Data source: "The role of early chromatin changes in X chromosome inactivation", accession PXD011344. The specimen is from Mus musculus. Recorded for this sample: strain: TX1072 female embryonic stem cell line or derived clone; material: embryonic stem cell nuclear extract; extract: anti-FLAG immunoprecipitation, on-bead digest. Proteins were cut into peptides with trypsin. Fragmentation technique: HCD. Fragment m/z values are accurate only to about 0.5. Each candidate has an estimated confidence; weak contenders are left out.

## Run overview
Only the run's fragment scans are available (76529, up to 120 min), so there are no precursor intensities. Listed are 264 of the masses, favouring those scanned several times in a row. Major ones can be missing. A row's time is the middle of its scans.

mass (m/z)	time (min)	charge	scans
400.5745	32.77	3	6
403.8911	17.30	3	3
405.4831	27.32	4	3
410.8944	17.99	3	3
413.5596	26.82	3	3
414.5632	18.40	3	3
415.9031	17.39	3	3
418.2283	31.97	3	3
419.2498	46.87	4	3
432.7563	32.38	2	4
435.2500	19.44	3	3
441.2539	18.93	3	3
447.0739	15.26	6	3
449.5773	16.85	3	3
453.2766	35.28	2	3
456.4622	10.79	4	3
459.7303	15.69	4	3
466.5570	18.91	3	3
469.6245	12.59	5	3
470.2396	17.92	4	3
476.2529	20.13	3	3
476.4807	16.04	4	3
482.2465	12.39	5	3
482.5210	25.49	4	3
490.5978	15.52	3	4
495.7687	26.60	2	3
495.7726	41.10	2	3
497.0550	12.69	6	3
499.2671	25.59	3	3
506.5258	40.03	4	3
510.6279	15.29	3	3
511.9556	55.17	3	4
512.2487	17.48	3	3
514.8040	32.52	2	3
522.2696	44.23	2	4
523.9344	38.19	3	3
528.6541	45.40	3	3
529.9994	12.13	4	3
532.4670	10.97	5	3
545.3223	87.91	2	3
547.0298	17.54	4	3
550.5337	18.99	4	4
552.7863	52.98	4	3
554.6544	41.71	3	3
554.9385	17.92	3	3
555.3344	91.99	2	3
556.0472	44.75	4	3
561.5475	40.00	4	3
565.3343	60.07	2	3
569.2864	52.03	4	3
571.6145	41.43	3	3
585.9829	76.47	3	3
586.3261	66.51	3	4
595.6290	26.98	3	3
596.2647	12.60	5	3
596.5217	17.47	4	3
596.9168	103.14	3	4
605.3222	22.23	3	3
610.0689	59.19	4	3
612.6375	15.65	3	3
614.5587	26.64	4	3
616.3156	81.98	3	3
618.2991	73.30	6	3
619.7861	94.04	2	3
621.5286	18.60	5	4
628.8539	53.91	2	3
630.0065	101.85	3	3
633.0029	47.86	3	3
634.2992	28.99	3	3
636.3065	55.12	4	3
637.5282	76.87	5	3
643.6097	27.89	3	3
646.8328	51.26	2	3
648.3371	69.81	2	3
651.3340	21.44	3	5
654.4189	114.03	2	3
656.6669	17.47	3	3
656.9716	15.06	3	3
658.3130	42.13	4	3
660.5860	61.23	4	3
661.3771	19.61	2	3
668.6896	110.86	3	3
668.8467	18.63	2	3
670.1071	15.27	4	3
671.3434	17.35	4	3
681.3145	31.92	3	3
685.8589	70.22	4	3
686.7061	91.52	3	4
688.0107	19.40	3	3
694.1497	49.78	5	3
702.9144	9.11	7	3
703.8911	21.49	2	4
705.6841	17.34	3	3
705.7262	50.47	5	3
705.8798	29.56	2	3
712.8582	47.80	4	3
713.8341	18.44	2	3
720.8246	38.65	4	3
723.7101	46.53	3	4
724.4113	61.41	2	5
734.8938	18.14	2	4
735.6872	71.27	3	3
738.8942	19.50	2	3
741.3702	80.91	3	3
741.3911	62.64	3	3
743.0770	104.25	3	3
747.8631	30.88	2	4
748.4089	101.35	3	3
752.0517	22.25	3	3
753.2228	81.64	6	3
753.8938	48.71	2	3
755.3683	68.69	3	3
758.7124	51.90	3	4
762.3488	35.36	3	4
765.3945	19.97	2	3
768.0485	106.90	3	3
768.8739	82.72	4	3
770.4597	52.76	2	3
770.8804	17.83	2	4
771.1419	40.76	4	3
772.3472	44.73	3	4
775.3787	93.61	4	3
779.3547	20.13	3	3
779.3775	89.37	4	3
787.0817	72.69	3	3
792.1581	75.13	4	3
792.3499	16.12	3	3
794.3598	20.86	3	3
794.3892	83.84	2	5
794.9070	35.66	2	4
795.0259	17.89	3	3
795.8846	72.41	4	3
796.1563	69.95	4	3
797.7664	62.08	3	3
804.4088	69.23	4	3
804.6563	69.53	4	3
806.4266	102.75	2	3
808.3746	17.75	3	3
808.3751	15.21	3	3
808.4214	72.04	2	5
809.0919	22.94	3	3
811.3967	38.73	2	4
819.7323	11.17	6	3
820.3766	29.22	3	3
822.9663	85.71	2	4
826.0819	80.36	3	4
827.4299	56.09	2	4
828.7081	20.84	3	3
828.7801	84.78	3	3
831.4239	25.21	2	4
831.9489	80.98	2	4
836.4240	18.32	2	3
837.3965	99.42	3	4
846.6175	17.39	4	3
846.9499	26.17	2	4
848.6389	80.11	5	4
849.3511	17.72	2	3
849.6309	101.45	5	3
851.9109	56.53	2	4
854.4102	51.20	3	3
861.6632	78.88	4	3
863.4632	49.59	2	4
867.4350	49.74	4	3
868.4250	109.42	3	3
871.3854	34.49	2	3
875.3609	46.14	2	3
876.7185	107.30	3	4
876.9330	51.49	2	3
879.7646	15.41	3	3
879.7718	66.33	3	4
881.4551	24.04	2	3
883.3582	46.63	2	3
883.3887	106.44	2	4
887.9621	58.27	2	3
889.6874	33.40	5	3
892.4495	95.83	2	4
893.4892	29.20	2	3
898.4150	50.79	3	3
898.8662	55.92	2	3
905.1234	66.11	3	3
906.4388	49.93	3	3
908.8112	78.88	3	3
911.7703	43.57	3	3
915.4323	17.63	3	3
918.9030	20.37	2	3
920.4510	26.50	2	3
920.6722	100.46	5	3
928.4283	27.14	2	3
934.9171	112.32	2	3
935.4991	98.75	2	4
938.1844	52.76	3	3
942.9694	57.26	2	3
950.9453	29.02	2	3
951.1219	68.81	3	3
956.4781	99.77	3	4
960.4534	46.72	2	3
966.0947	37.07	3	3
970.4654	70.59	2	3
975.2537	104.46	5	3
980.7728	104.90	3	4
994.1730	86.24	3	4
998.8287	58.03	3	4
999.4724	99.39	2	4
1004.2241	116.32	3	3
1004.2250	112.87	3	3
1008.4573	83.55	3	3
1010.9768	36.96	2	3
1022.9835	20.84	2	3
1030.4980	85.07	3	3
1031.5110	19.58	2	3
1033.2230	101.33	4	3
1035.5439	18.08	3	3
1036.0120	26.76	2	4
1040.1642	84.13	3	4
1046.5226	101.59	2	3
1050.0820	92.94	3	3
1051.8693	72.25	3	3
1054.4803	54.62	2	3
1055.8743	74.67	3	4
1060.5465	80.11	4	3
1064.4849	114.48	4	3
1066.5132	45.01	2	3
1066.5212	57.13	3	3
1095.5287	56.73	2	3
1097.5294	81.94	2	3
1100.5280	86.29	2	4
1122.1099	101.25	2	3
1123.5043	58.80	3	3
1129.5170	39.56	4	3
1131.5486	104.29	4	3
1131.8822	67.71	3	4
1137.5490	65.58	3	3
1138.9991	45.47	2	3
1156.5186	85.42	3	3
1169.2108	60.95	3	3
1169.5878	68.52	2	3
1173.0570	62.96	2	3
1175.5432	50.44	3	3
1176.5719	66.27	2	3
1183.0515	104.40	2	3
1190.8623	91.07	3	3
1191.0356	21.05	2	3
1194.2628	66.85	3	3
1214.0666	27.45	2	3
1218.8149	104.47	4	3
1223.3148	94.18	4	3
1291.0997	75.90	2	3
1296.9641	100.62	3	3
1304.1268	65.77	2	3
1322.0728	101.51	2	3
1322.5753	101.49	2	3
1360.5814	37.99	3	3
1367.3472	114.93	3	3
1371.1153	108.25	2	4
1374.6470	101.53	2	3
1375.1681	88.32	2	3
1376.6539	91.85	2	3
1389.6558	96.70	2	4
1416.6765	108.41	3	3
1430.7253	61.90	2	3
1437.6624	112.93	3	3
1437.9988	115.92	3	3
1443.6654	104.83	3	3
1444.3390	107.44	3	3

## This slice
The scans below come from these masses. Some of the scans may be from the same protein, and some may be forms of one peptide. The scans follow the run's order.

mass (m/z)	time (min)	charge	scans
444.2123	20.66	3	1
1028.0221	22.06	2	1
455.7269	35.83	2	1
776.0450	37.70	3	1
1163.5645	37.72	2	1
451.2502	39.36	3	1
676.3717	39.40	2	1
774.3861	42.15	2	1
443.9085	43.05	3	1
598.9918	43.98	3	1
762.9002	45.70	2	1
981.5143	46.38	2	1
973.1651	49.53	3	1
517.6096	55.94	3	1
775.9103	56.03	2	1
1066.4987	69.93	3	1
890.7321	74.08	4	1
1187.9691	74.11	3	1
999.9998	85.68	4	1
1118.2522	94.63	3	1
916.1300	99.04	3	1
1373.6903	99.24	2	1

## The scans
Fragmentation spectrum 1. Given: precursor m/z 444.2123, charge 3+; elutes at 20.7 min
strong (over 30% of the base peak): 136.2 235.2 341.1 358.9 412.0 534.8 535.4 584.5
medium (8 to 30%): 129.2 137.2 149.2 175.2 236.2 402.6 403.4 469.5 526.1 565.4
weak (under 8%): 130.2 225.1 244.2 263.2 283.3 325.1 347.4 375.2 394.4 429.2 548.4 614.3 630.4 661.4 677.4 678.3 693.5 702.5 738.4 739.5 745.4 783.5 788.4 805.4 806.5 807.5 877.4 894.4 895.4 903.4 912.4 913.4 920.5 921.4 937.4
Candidates:
* YVMDQEFSRR (99%)
Fragment annotation: 136.2 (immonium Y) | 175.2 (y1+) | 235.2 (a2+) | 263.2 (b2+) | 283.3 (y4++) | 412.0 (y6++) | 469.5 (y7++) | 526.1 (y8-H2O++) | 534.8 (y8++) | 548.4 (y4-NH3+) | 565.4 (y4+) | 584.5 (y9++) | 677.4 (y5-NH3+) | 920.5 (y7-NH3+) | 921.4 (y7-NH3+ 13C) | 937.4 (y7+)

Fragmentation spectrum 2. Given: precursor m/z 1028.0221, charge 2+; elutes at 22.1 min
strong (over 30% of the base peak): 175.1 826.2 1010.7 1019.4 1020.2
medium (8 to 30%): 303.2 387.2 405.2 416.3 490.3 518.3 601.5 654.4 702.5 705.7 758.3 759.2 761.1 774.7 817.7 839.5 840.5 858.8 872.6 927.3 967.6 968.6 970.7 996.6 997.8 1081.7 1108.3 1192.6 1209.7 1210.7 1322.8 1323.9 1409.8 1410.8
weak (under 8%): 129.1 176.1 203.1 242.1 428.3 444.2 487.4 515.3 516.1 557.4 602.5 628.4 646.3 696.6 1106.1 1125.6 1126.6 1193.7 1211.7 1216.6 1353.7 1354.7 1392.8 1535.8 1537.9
Candidates:
* AMSDLQSLQNQHTNALKR (99%)
Fragment annotation: 175.1 (a2+ or y1+) | 203.1 (b2+) | 303.2 (y2+) | 387.2 (b4-H2O+) | 405.2 (b4+) | 416.3 (y3+) | 487.4 (y4+) | 490.3 (a5+) | 518.3 (b5+) | 601.5 (y5+) | 602.5 (y5+ 13C) | 628.4 (b6-H2O+) | 646.3 (b6+) | 696.6 (y12-H2O++) | 702.5 (y6+) | 705.7 (y12++) | 826.2 (y14++) | 839.5 (y7+) | 840.5 (y7+ 13C) | 927.3 (y16++) | 967.6 (y8+) | 968.6 (y8+ 13C) | 1019.4 (p-H2O++) | 1081.7 (y9+) | 1192.6 (y10-NH3+) | 1193.7 (y10-NH3+ 13C) | 1209.7 (y10+) | 1210.7 (y10+ 13C) | 1216.6 (b11+) | 1322.8 (y11+) | 1323.9 (y11+ 13C) | 1353.7 (b12+) | 1354.7 (b12+ 13C) | 1392.8 (y12-NH3+) | 1409.8 (y12+) | 1410.8 (y12+ 13C) | 1537.9 (y13+)

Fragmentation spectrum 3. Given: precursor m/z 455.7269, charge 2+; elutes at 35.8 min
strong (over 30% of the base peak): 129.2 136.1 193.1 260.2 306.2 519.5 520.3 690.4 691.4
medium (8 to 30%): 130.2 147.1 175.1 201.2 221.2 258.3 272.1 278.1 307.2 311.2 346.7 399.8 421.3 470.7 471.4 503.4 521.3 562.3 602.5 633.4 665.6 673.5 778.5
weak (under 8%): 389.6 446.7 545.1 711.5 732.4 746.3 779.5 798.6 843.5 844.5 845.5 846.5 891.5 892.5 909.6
Candidates:
* GYGLVDMR (99%)
Fragment annotation: 136.1 (immonium Y) | 175.1 (y1+) | 193.1 (a2+) | 221.2 (b2+) | 260.2 (b3-H2O+) | 278.1 (b3+) | 306.2 (y2+) | 421.3 (y3+) | 446.7 (p-H2O++) | 503.4 (y4-NH3+) | 520.3 (y4+) | 521.3 (y4+ 13C) | 633.4 (y5+) | 673.5 (y6-NH3+) | 690.4 (y6+) | 691.4 (y6+ 13C)

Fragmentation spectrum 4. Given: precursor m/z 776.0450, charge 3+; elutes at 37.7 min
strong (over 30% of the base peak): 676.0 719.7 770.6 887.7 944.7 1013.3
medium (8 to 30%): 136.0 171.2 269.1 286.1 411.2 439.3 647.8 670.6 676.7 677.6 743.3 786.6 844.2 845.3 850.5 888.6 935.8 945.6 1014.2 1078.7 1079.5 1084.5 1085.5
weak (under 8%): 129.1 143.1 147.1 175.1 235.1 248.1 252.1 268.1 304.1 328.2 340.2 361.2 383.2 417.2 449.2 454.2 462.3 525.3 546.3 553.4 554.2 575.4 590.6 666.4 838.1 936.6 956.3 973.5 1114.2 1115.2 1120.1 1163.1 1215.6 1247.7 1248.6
Candidates:
* VAMHNSDLSRLEQLGEENQR (99%)
Fragment annotation: 143.1 (a2+) | 171.2 (b2+) | 175.1 (y1+) | 286.1 (y2-NH3+) | 411.2 (a4+) | 417.2 (y3+) | 439.3 (b4+) | 546.3 (y4+) | 553.4 (b5+) | 676.0 (y17+++) | 677.6 (b12++ or y11-H2O++) | 719.7 (y18+++) | 743.3 (y19+++) | 786.6 (y13++) | 844.2 (y14++) | 887.7 (y15++) | 944.7 (y16++) | 973.5 (y8+) | 1013.3 (y17++) | 1078.7 (y18++) | 1084.5 (y9-H2O+) | 1085.5 (y9-H2O+ 13C) | 1114.2 (y19++) | 1215.6 (y10+)

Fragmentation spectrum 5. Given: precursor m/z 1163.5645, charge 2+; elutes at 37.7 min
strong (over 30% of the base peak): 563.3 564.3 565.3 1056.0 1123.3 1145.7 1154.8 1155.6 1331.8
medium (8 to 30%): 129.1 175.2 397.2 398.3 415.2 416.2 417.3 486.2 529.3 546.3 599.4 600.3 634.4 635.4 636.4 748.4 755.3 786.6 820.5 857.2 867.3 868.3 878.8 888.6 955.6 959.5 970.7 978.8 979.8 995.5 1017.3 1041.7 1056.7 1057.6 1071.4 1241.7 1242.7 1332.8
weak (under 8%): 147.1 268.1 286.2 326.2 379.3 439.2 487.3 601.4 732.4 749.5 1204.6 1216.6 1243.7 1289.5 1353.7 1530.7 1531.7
Same neutral mass as scan 4, at another charge and at about the same time. The peaks in common include scan 4's b4+, y1+, y3+, y4+ and y13++.
Candidates:
* VAMHNSDLSRLEQLGEENQR (90%)
Fragment annotation: 175.2 (y1+) | 286.2 (y2-NH3+) | 417.3 (y3+) | 439.2 (b4+) | 529.3 (y4-NH3+) | 546.3 (y4+) | 599.4 (y10-H2O++) | 732.4 (y6+) | 755.3 (b7+) | 786.6 (y13++) | 1154.8 (p-H2O++)

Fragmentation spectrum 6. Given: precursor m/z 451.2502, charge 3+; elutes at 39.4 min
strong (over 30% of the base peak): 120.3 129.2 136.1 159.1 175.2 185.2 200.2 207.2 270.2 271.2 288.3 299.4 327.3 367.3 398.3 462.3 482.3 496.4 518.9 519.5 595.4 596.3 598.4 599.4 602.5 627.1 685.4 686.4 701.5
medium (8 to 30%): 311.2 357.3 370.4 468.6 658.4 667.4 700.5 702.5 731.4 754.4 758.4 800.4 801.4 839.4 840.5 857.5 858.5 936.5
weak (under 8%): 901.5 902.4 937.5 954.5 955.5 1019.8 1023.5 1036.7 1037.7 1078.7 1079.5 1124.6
Candidates:
* VKGLPGDSFYIR (99%)
Fragment annotation: 120.3 (immonium F) | 136.1 (immonium Y) | 175.2 (y1+) | 200.2 (a2+) | 270.2 (y2-H2O+) | 288.3 (y2+) | 370.4 (a4+) | 398.3 (b4+) | 598.4 (y4+) | 599.4 (y4+ 13C) | 627.1 (y11++) | 667.4 (b7+) | 685.4 (y5+) | 686.4 (y5+ 13C) | 754.4 (b8+) | 800.4 (y6+) | 839.4 (y7-H2O+) | 840.5 (y7-NH3+) | 857.5 (y7+) | 858.5 (y7+ 13C) | 901.5 (b9+) | 902.4 (b9+ 13C) | 936.5 (y8-H2O+) | 937.5 (y8-H2O+ 13C) | 954.5 (y8+) | 1124.6 (y10+)

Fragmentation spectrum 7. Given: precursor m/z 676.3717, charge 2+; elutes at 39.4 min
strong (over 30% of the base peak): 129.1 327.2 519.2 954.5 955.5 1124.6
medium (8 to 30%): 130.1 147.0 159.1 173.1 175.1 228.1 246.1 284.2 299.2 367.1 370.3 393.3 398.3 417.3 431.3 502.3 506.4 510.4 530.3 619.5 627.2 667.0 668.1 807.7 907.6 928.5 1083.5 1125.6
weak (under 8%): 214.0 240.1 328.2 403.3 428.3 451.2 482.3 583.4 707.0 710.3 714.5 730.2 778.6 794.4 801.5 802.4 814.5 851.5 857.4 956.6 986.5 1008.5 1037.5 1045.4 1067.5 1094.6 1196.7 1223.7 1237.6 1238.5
Same neutral mass as scan 6, at another charge and at about the same time. The peaks in common include scan 6's b4+, y1+, y7+, y8+, y10+ and y11++.
Candidates:
* VKGLPGDSFYIR (99%)
Fragment annotation: 175.1 (y1+) | 228.1 (b2+) | 370.3 (a4+) | 398.3 (b4+) | 451.2 (y3+) | 627.2 (y11++) | 857.4 (y7+) | 954.5 (y8+) | 955.5 (y8+ 13C) | 1067.5 (y9+) | 1124.6 (y10+) | 1125.6 (y10+ 13C)

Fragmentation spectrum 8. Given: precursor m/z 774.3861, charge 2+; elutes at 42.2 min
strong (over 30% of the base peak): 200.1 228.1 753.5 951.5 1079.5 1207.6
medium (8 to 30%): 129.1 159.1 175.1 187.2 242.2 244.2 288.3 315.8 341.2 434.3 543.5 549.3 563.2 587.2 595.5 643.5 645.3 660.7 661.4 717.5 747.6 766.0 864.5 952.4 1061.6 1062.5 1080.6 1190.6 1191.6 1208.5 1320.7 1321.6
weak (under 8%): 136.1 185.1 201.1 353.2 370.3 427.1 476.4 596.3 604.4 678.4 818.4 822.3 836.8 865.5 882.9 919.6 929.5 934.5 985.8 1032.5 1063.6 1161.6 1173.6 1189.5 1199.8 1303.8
Candidates:
* NLLQQSWEDMKR (99%)
Fragment annotation: 159.1 (immonium W) | 175.1 (y1+) | 200.1 (a2+) | 228.1 (b2+) | 341.2 (b3+) | 434.3 (y3+) | 476.4 (y7++) | 549.3 (y4+) | 595.5 (y9-H2O++) | 604.4 (y9++) | 660.7 (y10++) | 678.4 (y5+) | 717.5 (y11++) | 864.5 (y6+) | 865.5 (y6+ 13C) | 934.5 (y7-NH3+) | 951.5 (y7+) | 952.4 (y7+ 13C) | 1062.5 (y8-NH3+) | 1063.6 (y8-NH3+ 13C) | 1079.5 (y8+) | 1080.6 (y8+ 13C) | 1189.5 (y9-H2O+) | 1190.6 (y9-NH3+) | 1191.6 (y9-NH3+ 13C) | 1207.6 (y9+) | 1208.5 (y9+ 13C) | 1320.7 (y10+) | 1321.6 (y10+ 13C)

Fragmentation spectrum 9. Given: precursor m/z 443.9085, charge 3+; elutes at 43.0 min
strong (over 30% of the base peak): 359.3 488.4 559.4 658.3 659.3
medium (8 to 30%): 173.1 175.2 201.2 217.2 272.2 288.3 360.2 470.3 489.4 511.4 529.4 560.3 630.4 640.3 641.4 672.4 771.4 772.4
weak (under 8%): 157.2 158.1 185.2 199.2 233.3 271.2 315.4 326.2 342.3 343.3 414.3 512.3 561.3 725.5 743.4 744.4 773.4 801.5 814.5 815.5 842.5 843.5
Candidates:
* DRAVSELAEALR (99%)
Fragment annotation: 157.2 (y1-H2O+) | 175.2 (y1+) | 271.2 (y2-NH3+) | 272.2 (b2+) | 288.3 (y2+) | 326.2 (b3-NH3+) | 342.3 (y3-NH3+) | 343.3 (b3+) | 359.3 (y3+) | 360.2 (y3+ 13C) | 414.3 (a4+) | 470.3 (y4-H2O+) | 488.4 (y4+) | 489.4 (y4+ 13C) | 511.4 (b5-H2O+) | 529.4 (b5+) | 559.4 (y5+) | 560.3 (y5+ 13C) | 640.3 (b6-H2O+) | 641.4 (b6-NH3+) | 658.3 (b6+) | 659.3 (b6+ 13C) | 672.4 (y6+) | 771.4 (b7+) | 772.4 (b7+ 13C) | 801.5 (y7+) | 842.5 (b8+) | 843.5 (b8+ 13C)

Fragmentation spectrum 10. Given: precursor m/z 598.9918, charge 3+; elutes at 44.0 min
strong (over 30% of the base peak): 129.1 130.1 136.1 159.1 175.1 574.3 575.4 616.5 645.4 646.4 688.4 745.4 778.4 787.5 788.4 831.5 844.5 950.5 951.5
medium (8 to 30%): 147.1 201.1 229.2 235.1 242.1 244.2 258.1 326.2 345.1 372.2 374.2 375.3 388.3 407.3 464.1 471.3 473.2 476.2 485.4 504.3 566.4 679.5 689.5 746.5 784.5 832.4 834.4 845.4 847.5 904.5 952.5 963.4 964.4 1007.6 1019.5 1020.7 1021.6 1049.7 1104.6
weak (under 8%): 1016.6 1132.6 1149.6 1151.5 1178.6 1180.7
Candidates:
* SRTVEDVYVEMLKPK via the M+1 peak (90%)
Fragment annotation: 129.1 (y1-H2O+) | 136.1 (immonium Y) | 147.1 (y1+) | 244.2 (y2+ or b2+) | 345.1 (b3+ or b6++) | 372.2 (y3+) | 476.2 (b8++) | 485.4 (y4+) | 504.3 (y8++) | 616.5 (y5+) | 688.4 (b6+) | 689.5 (b6+ 13C) | 745.4 (y6+) | 746.5 (y6+ 13C) | 787.5 (b7+) | 788.4 (b7+ 13C) | 844.5 (y7+) | 845.4 (y7+ 13C) | 950.5 (b8+) | 951.5 (b8+ 13C) | 1007.6 (y8+) | 1178.6 (b10+)

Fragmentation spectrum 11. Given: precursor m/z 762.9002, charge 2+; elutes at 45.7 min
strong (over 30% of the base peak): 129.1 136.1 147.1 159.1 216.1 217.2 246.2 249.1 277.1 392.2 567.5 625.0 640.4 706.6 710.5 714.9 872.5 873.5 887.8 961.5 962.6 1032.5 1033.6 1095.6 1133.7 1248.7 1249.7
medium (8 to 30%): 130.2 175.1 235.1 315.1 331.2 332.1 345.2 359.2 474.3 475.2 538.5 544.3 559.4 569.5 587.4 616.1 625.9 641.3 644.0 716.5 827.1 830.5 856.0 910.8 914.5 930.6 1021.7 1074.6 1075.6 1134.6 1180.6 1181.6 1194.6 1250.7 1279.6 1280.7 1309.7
Candidates:
* LYDTAMDKLEVVK (99%)
Fragment annotation: 129.1 (y1-H2O+) | 136.1 (immonium Y) | 147.1 (y1+) | 246.2 (y2+) | 249.1 (a2+) | 277.1 (b2+) | 345.2 (y3+) | 392.2 (b3+) | 474.3 (y4+) | 567.5 (y10++) | 587.4 (y5+) | 625.0 (y11++) | 640.4 (b11++) | 706.6 (y12++) | 830.5 (y7+) | 961.5 (y8+) | 962.6 (y8+ 13C) | 1032.5 (y9+) | 1033.6 (y9+ 13C) | 1133.7 (y10+) | 1134.6 (y10+ 13C) | 1180.6 (b10+) | 1181.6 (b10+ 13C) | 1248.7 (y11+) | 1249.7 (y11+ 13C) | 1279.6 (b11+)

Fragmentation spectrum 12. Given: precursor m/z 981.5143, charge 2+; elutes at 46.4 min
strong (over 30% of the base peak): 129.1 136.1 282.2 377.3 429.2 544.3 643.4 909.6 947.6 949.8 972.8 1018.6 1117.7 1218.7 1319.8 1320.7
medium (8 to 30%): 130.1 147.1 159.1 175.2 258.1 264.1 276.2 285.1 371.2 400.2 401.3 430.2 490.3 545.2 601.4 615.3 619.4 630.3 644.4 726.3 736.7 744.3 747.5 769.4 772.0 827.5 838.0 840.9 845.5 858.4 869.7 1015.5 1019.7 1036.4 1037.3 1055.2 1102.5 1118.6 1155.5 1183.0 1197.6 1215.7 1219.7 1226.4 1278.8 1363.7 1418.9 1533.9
Candidates:
* SGHFDVTTVASIKEITEK (99%)
Fragment annotation: 129.1 (y1-H2O+) | 147.1 (y1+) | 258.1 (y2-H2O+) | 264.1 (b3-H2O+) | 276.2 (y2+) | 282.2 (b3+) | 377.3 (y3+) | 401.3 (a4+) | 429.2 (b4+) | 430.2 (b4+ 13C) | 490.3 (y4+) | 544.3 (b5+) | 545.2 (b5+ 13C) | 615.3 (a6+) | 619.4 (y5+) | 643.4 (b6+) | 644.4 (b6+ 13C) | 726.3 (b7-H2O+) | 744.3 (b7+) | 747.5 (y6+) | 827.5 (b8-H2O+) | 845.5 (b8+) | 909.6 (y16++) | 947.6 (y8+) | 972.8 (p-H2O++) | 1015.5 (b10+) | 1018.6 (y9+) | 1019.7 (y9+ 13C) | 1102.5 (b11+) | 1117.7 (y10+) | 1118.6 (y10+ 13C) | 1197.6 (b12-H2O+) | 1215.7 (b12+) | 1218.7 (y11+) | 1219.7 (y11+ 13C) | 1319.8 (y12+) | 1320.7 (y12+ 13C) | 1418.9 (y13+) | 1533.9 (y14+)

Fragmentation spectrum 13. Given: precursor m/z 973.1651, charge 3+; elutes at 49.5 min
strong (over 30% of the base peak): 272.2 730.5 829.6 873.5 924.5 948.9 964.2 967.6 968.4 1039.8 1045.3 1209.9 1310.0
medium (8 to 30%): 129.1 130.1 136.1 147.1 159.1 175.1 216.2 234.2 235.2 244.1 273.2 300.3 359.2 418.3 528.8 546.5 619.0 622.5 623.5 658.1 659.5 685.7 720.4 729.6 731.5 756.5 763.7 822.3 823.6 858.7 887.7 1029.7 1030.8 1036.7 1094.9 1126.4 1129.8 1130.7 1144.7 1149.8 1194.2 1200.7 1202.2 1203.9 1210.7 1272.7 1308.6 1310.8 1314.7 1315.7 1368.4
Candidates:
* WISKQQNSHGGFSSTQDTVVALQALSK (99%)
Fragment annotation: 129.1 (y1-H2O+) | 147.1 (y1+) | 159.1 (immonium W) | 216.2 (y2-H2O+) | 234.2 (y2+) | 272.2 (a2+) | 300.3 (b2+) | 359.2 (a3+) | 418.3 (y4+) | 546.5 (y5+) | 659.5 (y6+) | 720.4 (b13-H2O++) | 729.6 (b13++) | 730.5 (y7+) | 731.5 (y7+ 13C) | 829.6 (y8+) | 873.5 (y25+++) | 887.7 (b16++) | 924.5 (b26+++) | 967.6 (p-H2O+++) | 1029.7 (y10+) | 1045.3 (b19++) | 1094.9 (b20++) | 1144.7 (y11+) | 1202.2 (y23++) | 1272.7 (y12+) | 1310.0 (y25++)

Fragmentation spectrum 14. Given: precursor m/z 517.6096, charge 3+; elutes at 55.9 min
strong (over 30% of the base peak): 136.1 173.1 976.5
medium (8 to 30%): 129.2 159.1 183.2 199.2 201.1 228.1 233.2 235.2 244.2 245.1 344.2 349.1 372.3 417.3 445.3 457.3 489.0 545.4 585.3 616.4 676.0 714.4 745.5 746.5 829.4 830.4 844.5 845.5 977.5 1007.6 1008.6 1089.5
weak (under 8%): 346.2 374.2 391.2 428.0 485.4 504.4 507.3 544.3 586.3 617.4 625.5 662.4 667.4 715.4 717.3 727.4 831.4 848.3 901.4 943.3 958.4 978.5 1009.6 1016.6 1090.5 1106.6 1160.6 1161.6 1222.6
Candidates:
* TVEDVYVEMLKPK (99%)
Fragment annotation: 129.2 (y1-H2O+) | 136.1 (immonium Y) | 173.1 (a2+) | 183.2 (b2-H2O+) | 201.1 (b2+) | 244.2 (y2+) | 372.3 (y3+) | 445.3 (b4+) | 485.4 (y4+) | 504.4 (y8++) | 544.3 (b5+) | 616.4 (y5+) | 617.4 (y5+ 13C) | 676.0 (y11++) | 727.4 (y6-H2O+) | 745.5 (y6+) | 746.5 (y6+ 13C) | 844.5 (y7+) | 845.5 (y7+ 13C) | 1007.6 (y8+) | 1008.6 (y8+ 13C) | 1106.6 (y9+)

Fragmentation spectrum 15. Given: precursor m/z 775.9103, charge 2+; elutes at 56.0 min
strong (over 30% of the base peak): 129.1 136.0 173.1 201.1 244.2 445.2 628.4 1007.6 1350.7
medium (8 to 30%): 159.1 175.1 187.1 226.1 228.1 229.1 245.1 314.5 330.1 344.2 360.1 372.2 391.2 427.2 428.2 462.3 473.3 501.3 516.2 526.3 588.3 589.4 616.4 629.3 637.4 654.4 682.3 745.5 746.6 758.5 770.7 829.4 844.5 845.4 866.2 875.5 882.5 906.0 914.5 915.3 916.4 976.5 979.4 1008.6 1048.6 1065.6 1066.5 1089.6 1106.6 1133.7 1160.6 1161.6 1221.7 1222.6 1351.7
Same neutral mass as scan 14, in a different charge state and at about the same time. The peaks in common include scan 14's b4+, y2+, y3+, y5+, y6+, y7+, y8+ and y9+.
Candidates:
* TVEDVYVEMLKPK (99%)
Fragment annotation: 129.1 (y1-H2O+) | 136.0 (immonium Y) | 173.1 (a2+) | 201.1 (b2+) | 226.1 (y2-H2O+) | 244.2 (y2+) | 330.1 (b3+) | 372.2 (y3+) | 427.2 (b4-H2O+) | 445.2 (b4+) | 516.2 (a5+) | 526.3 (b5-H2O+) | 616.4 (y5+) | 654.4 (b11++) | 745.5 (y6+) | 746.6 (y6+ 13C) | 844.5 (y7+) | 845.4 (y7+ 13C) | 1007.6 (y8+) | 1008.6 (y8+ 13C) | 1066.5 (b9+) | 1089.6 (y9-NH3+) | 1106.6 (y9+) | 1221.7 (y10+) | 1222.6 (y10+ 13C) | 1350.7 (y11+) | 1351.7 (y11+ 13C)

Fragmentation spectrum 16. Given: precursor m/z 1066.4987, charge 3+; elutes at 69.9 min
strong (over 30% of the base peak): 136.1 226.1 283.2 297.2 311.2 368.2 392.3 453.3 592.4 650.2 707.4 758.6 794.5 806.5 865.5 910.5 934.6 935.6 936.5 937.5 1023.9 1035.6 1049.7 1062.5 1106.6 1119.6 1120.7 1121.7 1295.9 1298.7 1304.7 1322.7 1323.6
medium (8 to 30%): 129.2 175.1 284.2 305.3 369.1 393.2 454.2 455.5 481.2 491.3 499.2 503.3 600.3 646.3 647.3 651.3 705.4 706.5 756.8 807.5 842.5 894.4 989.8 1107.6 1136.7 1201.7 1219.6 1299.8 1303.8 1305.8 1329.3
Candidates:
* FCQEFQHYPAM[+15.9949]GGVAPQALAVAASGPGSSFR (70%)
* something unlisted (30%)
Fragment annotation: 136.1 (immonium Y) | 175.1 (y1+) | 305.3 (y2-NH3+) | 392.3 (y3-NH3+ or b6++) | 491.3 (b4-NH3+) | 707.4 (y7+) | 756.8 (b13++) | 758.6 (y16++) | 794.5 (y8+) | 806.5 (b14++) | 865.5 (y9+) | 936.5 (y10+) | 937.5 (y10+ 13C) | 1035.6 (y11+) | 1106.6 (y12+) | 1107.6 (y12+ 13C) | 1201.7 (y13-H2O+) | 1219.6 (y13+)

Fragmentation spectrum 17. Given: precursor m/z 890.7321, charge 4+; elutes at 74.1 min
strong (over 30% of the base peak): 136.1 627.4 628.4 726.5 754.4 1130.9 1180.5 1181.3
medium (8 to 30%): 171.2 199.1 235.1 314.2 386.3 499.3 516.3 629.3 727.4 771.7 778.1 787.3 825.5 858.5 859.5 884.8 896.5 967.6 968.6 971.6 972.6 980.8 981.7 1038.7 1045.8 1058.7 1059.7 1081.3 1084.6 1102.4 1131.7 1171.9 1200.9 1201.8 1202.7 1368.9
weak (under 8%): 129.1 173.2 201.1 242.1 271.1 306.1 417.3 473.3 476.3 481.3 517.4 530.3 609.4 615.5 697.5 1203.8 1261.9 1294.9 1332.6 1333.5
Candidates:
* VVTPLHINLSGQKDSGISLENGVYAAAVVPGSPAAK (99%)
Fragment annotation: 129.1 (y1-H2O+) | 136.1 (immonium Y) | 171.2 (a2+) | 199.1 (b2+) | 201.1 (y2-NH3+) | 314.2 (y7++) | 386.3 (y4+) | 473.3 (y5+) | 530.3 (y6+) | 609.4 (y7-H2O+) | 627.4 (y7+) | 628.4 (y7+ 13C) | 726.5 (y8+) | 727.4 (y8+ 13C) | 754.4 (b22+++) | 787.3 (b23+++) | 825.5 (y9+) | 858.5 (y27+++) | 896.5 (y10+) | 967.6 (y11+) | 968.6 (y11+ 13C) | 971.6 (b19-H2O++) | 980.8 (b19++) | 1038.7 (y12+) | 1102.4 (b21++) | 1130.9 (b22++) | 1180.5 (b23++) | 1201.8 (y13+) | 1202.7 (y13+ 13C) | 1261.9 (b24++) | 1332.6 (b26++)

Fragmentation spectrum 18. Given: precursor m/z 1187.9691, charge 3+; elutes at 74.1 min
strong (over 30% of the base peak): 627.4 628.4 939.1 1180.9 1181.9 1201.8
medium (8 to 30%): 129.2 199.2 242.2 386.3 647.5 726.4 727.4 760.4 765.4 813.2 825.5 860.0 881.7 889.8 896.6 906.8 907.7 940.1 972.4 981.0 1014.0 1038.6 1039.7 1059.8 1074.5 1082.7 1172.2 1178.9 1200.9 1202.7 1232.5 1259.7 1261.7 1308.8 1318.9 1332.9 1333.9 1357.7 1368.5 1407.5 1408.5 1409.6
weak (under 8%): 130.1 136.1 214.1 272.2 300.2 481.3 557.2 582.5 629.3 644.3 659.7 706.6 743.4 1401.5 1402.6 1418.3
Candidates:
* VVTPLHINLSGQKDSGISLEN[+0.9840]GVYAAAVVPGSPAAK via the M+1 peak (85%)
* something unlisted (15%)
Fragment annotation: 129.2 (y1-H2O+) | 136.1 (immonium Y) | 199.2 (b2+) | 300.2 (b3+) | 386.3 (y4+) | 627.4 (y7+) | 628.4 (y7+ 13C) | 647.5 (b6+) | 726.4 (y8+) | 760.4 (b7+) | 825.5 (y9+) | 896.6 (y10+) | 981.0 (b19++) | 1038.6 (y12+) | 1074.5 (b10+) | 1180.9 (b23++) | 1181.9 (p-H2O+++) | 1201.8 (y13+) | 1202.7 (y13+ 13C) | 1259.7 (b12+) | 1357.7 (y15+) | 1401.5 (y29++) | 1418.3 (b28++)

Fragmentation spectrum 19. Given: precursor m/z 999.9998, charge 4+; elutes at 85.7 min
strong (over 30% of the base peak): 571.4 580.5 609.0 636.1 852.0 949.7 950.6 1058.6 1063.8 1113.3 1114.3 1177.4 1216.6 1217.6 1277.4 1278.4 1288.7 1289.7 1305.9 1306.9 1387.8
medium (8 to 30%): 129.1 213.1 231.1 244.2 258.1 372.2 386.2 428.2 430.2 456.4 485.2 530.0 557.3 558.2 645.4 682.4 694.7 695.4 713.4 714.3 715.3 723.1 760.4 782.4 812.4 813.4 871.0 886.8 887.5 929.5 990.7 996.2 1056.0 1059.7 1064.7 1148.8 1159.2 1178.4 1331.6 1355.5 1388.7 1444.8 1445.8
Candidates:
* SQRPLLSFETEVGPCGAVEVPLDKIDPEGSNSGGTWPK (99%)
Fragment annotation: 129.1 (y1-H2O+) | 244.2 (y2+) | 372.2 (b3+) | 430.2 (y3+) | 530.0 (b9++) | 580.5 (b10++) | 609.0 (y12++) | 645.4 (y6+) | 694.7 (b12++) | 695.4 (b6+) | 723.1 (b13++ or y14++) | 782.4 (b7+) | 871.0 (y26+++) | 929.5 (b8+) | 949.7 (y18++) | 1058.6 (b9+) | 1059.7 (b9+ 13C) | 1063.8 (y20++) | 1113.3 (y21++) | 1148.8 (y22++) | 1177.4 (y23++) | 1216.6 (y12+) | 1217.6 (y12+ 13C) | 1277.4 (b24++ or y25++) | 1288.7 (b11+) | 1289.7 (b11+ 13C) | 1305.9 (y26++) | 1331.6 (y13+) | 1355.5 (y27++) | 1387.8 (b12+) | 1388.7 (b12+ 13C) | 1444.8 (b13+ or y14+)

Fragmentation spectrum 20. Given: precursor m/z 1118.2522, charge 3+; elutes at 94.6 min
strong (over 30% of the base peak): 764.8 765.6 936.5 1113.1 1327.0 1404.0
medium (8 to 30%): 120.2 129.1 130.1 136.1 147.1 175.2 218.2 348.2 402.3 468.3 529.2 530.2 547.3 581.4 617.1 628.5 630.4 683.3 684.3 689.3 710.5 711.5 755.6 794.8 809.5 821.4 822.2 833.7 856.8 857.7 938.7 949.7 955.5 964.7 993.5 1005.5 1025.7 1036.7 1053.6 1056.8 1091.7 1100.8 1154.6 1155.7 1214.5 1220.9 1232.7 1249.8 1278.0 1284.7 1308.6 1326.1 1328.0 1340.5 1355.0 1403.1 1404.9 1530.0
Candidates:
* GGGGFGGGPGPGGLQSGQTIALPAQ[+0.9840]GLIEFRDALAK (60%)
* GGGGFGGGPGPGGLQSGQTIALPAQGLIEFRDALAK via the M+1 peak (25%)
* something unlisted (15%)
Fragment annotation for the leading candidate: 120.2 (immonium F) | 129.1 (y1-H2O+) | 147.1 (y1+) | 218.2 (y2+) | 348.2 (a5+) | 402.3 (y4+) | 529.2 (b8-H2O+) | 547.3 (b8+) | 617.1 (y11++) | 683.3 (b10-H2O+) | 765.6 (y14++) | 822.2 (y15++) | 833.7 (y24+++) | 936.5 (y28+++) | 949.7 (y8+) | 955.5 (y29+++ or y18-H2O++) | 964.7 (y18++) | 993.5 (y31+++) | 1091.7 (y21-H2O++) | 1100.8 (y21++) | 1232.7 (y11+) | 1249.8 (y24++) | 1327.0 (y26++) | 1340.5 (b30++) | 1404.0 (y28++) | 1530.0 (y14+)

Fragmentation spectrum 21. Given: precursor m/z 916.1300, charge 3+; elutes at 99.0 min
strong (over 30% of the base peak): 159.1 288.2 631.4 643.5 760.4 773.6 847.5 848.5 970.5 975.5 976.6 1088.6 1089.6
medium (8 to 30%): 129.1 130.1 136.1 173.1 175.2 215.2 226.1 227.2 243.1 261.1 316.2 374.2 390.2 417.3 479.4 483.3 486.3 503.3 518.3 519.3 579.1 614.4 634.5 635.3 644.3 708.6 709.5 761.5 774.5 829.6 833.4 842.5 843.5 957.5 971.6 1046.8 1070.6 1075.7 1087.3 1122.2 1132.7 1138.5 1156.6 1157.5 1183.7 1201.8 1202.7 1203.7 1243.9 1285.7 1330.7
Candidates:
* ATAQNKDLQWEMELLQSELTELR (99%)
Fragment annotation: 159.1 (immonium W) | 173.1 (b2+) | 175.2 (y1+) | 226.1 (b3-H2O+) | 288.2 (y2+) | 316.2 (y5++) | 417.3 (y3+) | 518.3 (y4+) | 519.3 (y4+ 13C) | 614.4 (b6+) | 631.4 (y5+) | 634.5 (b11-H2O++) | 643.5 (b11++) | 760.4 (y6+) | 761.5 (y6+ 13C) | 773.6 (b13++) | 842.5 (b8+) | 847.5 (y7+) | 848.5 (y7+ 13C) | 957.5 (y8-H2O+) | 970.5 (b9+) | 971.6 (b9+ 13C) | 975.5 (y8+) | 976.6 (y8+ 13C) | 1070.6 (y9-H2O+) | 1088.6 (y9+) | 1089.6 (y9+ 13C) | 1122.2 (y18-H2O++) | 1138.5 (b10-H2O+) | 1156.6 (b10+) | 1157.5 (b10+ 13C) | 1183.7 (y10-H2O+) | 1201.8 (y10+) | 1202.7 (y10+ 13C) | 1285.7 (b11+) | 1330.7 (y11+)

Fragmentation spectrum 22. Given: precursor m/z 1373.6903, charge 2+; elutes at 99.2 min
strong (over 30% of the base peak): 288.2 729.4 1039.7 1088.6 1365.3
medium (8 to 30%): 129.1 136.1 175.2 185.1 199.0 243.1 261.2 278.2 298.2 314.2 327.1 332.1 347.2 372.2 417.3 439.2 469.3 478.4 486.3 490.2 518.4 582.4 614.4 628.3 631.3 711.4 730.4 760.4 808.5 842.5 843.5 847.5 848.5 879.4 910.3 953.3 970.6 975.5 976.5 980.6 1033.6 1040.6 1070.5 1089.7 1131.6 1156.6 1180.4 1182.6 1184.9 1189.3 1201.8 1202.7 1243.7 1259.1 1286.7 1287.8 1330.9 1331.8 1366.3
Same neutral mass as scan 21, at another charge and at about the same time. The peaks in common include that scan's y4+, y5+, y6+, y7+, y8+, y9+, y10+ and y11+.
Candidates:
* ATAQNKDLQWEMELLQSELTELR (99%)
Fragment annotation: 175.2 (y1+) | 288.2 (y2+) | 372.2 (b4+) | 417.3 (y3+) | 469.3 (b5-NH3+) | 486.3 (b5+) | 518.4 (y4+) | 614.4 (b6+) | 631.3 (y5+) | 711.4 (b7-H2O+) | 729.4 (b7+) | 730.4 (b7+ 13C) | 760.4 (y6+) | 842.5 (b8+) | 843.5 (b8+ 13C) | 847.5 (y7+) | 848.5 (y7+ 13C) | 953.3 (y15++) | 970.6 (b9+) | 975.5 (y8+) | 976.5 (y8+ 13C) | 1088.6 (y9+) | 1089.7 (y9+ 13C) | 1156.6 (b10+) | 1201.8 (y10+) | 1286.7 (b22++) | 1287.8 (y21++) | 1330.9 (y11+) | 1331.8 (y11+ 13C)

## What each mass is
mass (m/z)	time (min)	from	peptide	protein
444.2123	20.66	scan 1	YVMDQEFSRR	Dlg5
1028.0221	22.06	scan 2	AMSDLQSLQNQHTNALKR	Dlg5
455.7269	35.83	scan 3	GYGLVDMR	Dlg5
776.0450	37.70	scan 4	VAMHNSDLSRLEQLGEENQR	Dlg5
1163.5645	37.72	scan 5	VAMHNSDLSRLEQLGEENQR	Dlg5
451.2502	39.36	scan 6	VKGLPGDSFYIR	Dlg5
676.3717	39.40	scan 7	VKGLPGDSFYIR	Dlg5
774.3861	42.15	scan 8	NLLQQSWEDMKR	Dlg5
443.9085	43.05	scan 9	DRAVSELAEALR	Dlg5
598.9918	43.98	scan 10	SRTVEDVYVEMLKPK via the M+1 peak	Dlg5
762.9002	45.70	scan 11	LYDTAMDKLEVVK	Dlg5
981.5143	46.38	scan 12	SGHFDVTTVASIKEITEK	Dlg5
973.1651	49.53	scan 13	WISKQQNSHGGFSSTQDTVVALQALSK	Pzp
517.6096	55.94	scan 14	TVEDVYVEMLKPK	Dlg5
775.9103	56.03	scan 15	TVEDVYVEMLKPK	Dlg5
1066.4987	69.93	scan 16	FCQEFQHYPAM[+15.9949]GGVAPQALAVAASGPGSSFR (uncertain)	Pzp, if the peptide is right
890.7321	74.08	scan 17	VVTPLHINLSGQKDSGISLENGVYAAAVVPGSPAAK	Dlg5
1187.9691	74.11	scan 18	VVTPLHINLSGQKDSGISLEN[+0.9840]GVYAAAVVPGSPAAK via the M+1 peak	Dlg5
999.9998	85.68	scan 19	SQRPLLSFETEVGPCGAVEVPLDKIDPEGSNSGGTWPK	Dlg5
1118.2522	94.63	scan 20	GGGGFGGGPGPGGLQSGQTIALPAQ[+0.9840]GLIEFRDALAK (uncertain)	Purb
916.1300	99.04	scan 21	ATAQNKDLQWEMELLQSELTELR	Dlg5
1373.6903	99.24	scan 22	ATAQNKDLQWEMELLQSELTELR	Dlg5

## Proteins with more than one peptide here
- Scans 1, 2, 3, 4, 5, 6, 7, 8, 9, 10, 11, 12, 14, 15, 17, 18, 19, 21 and 22: 14 peptides of Disks large homolog 5 (Dlg5, E9Q9R9). These scans cover residues 198-215, 259-270, 302-314, 328-347, 386-408, 552-563, 716-751, 904-949, 1560-1574, 1591-1602, 1658-1667 and 1797-1814 of its 1921 residues.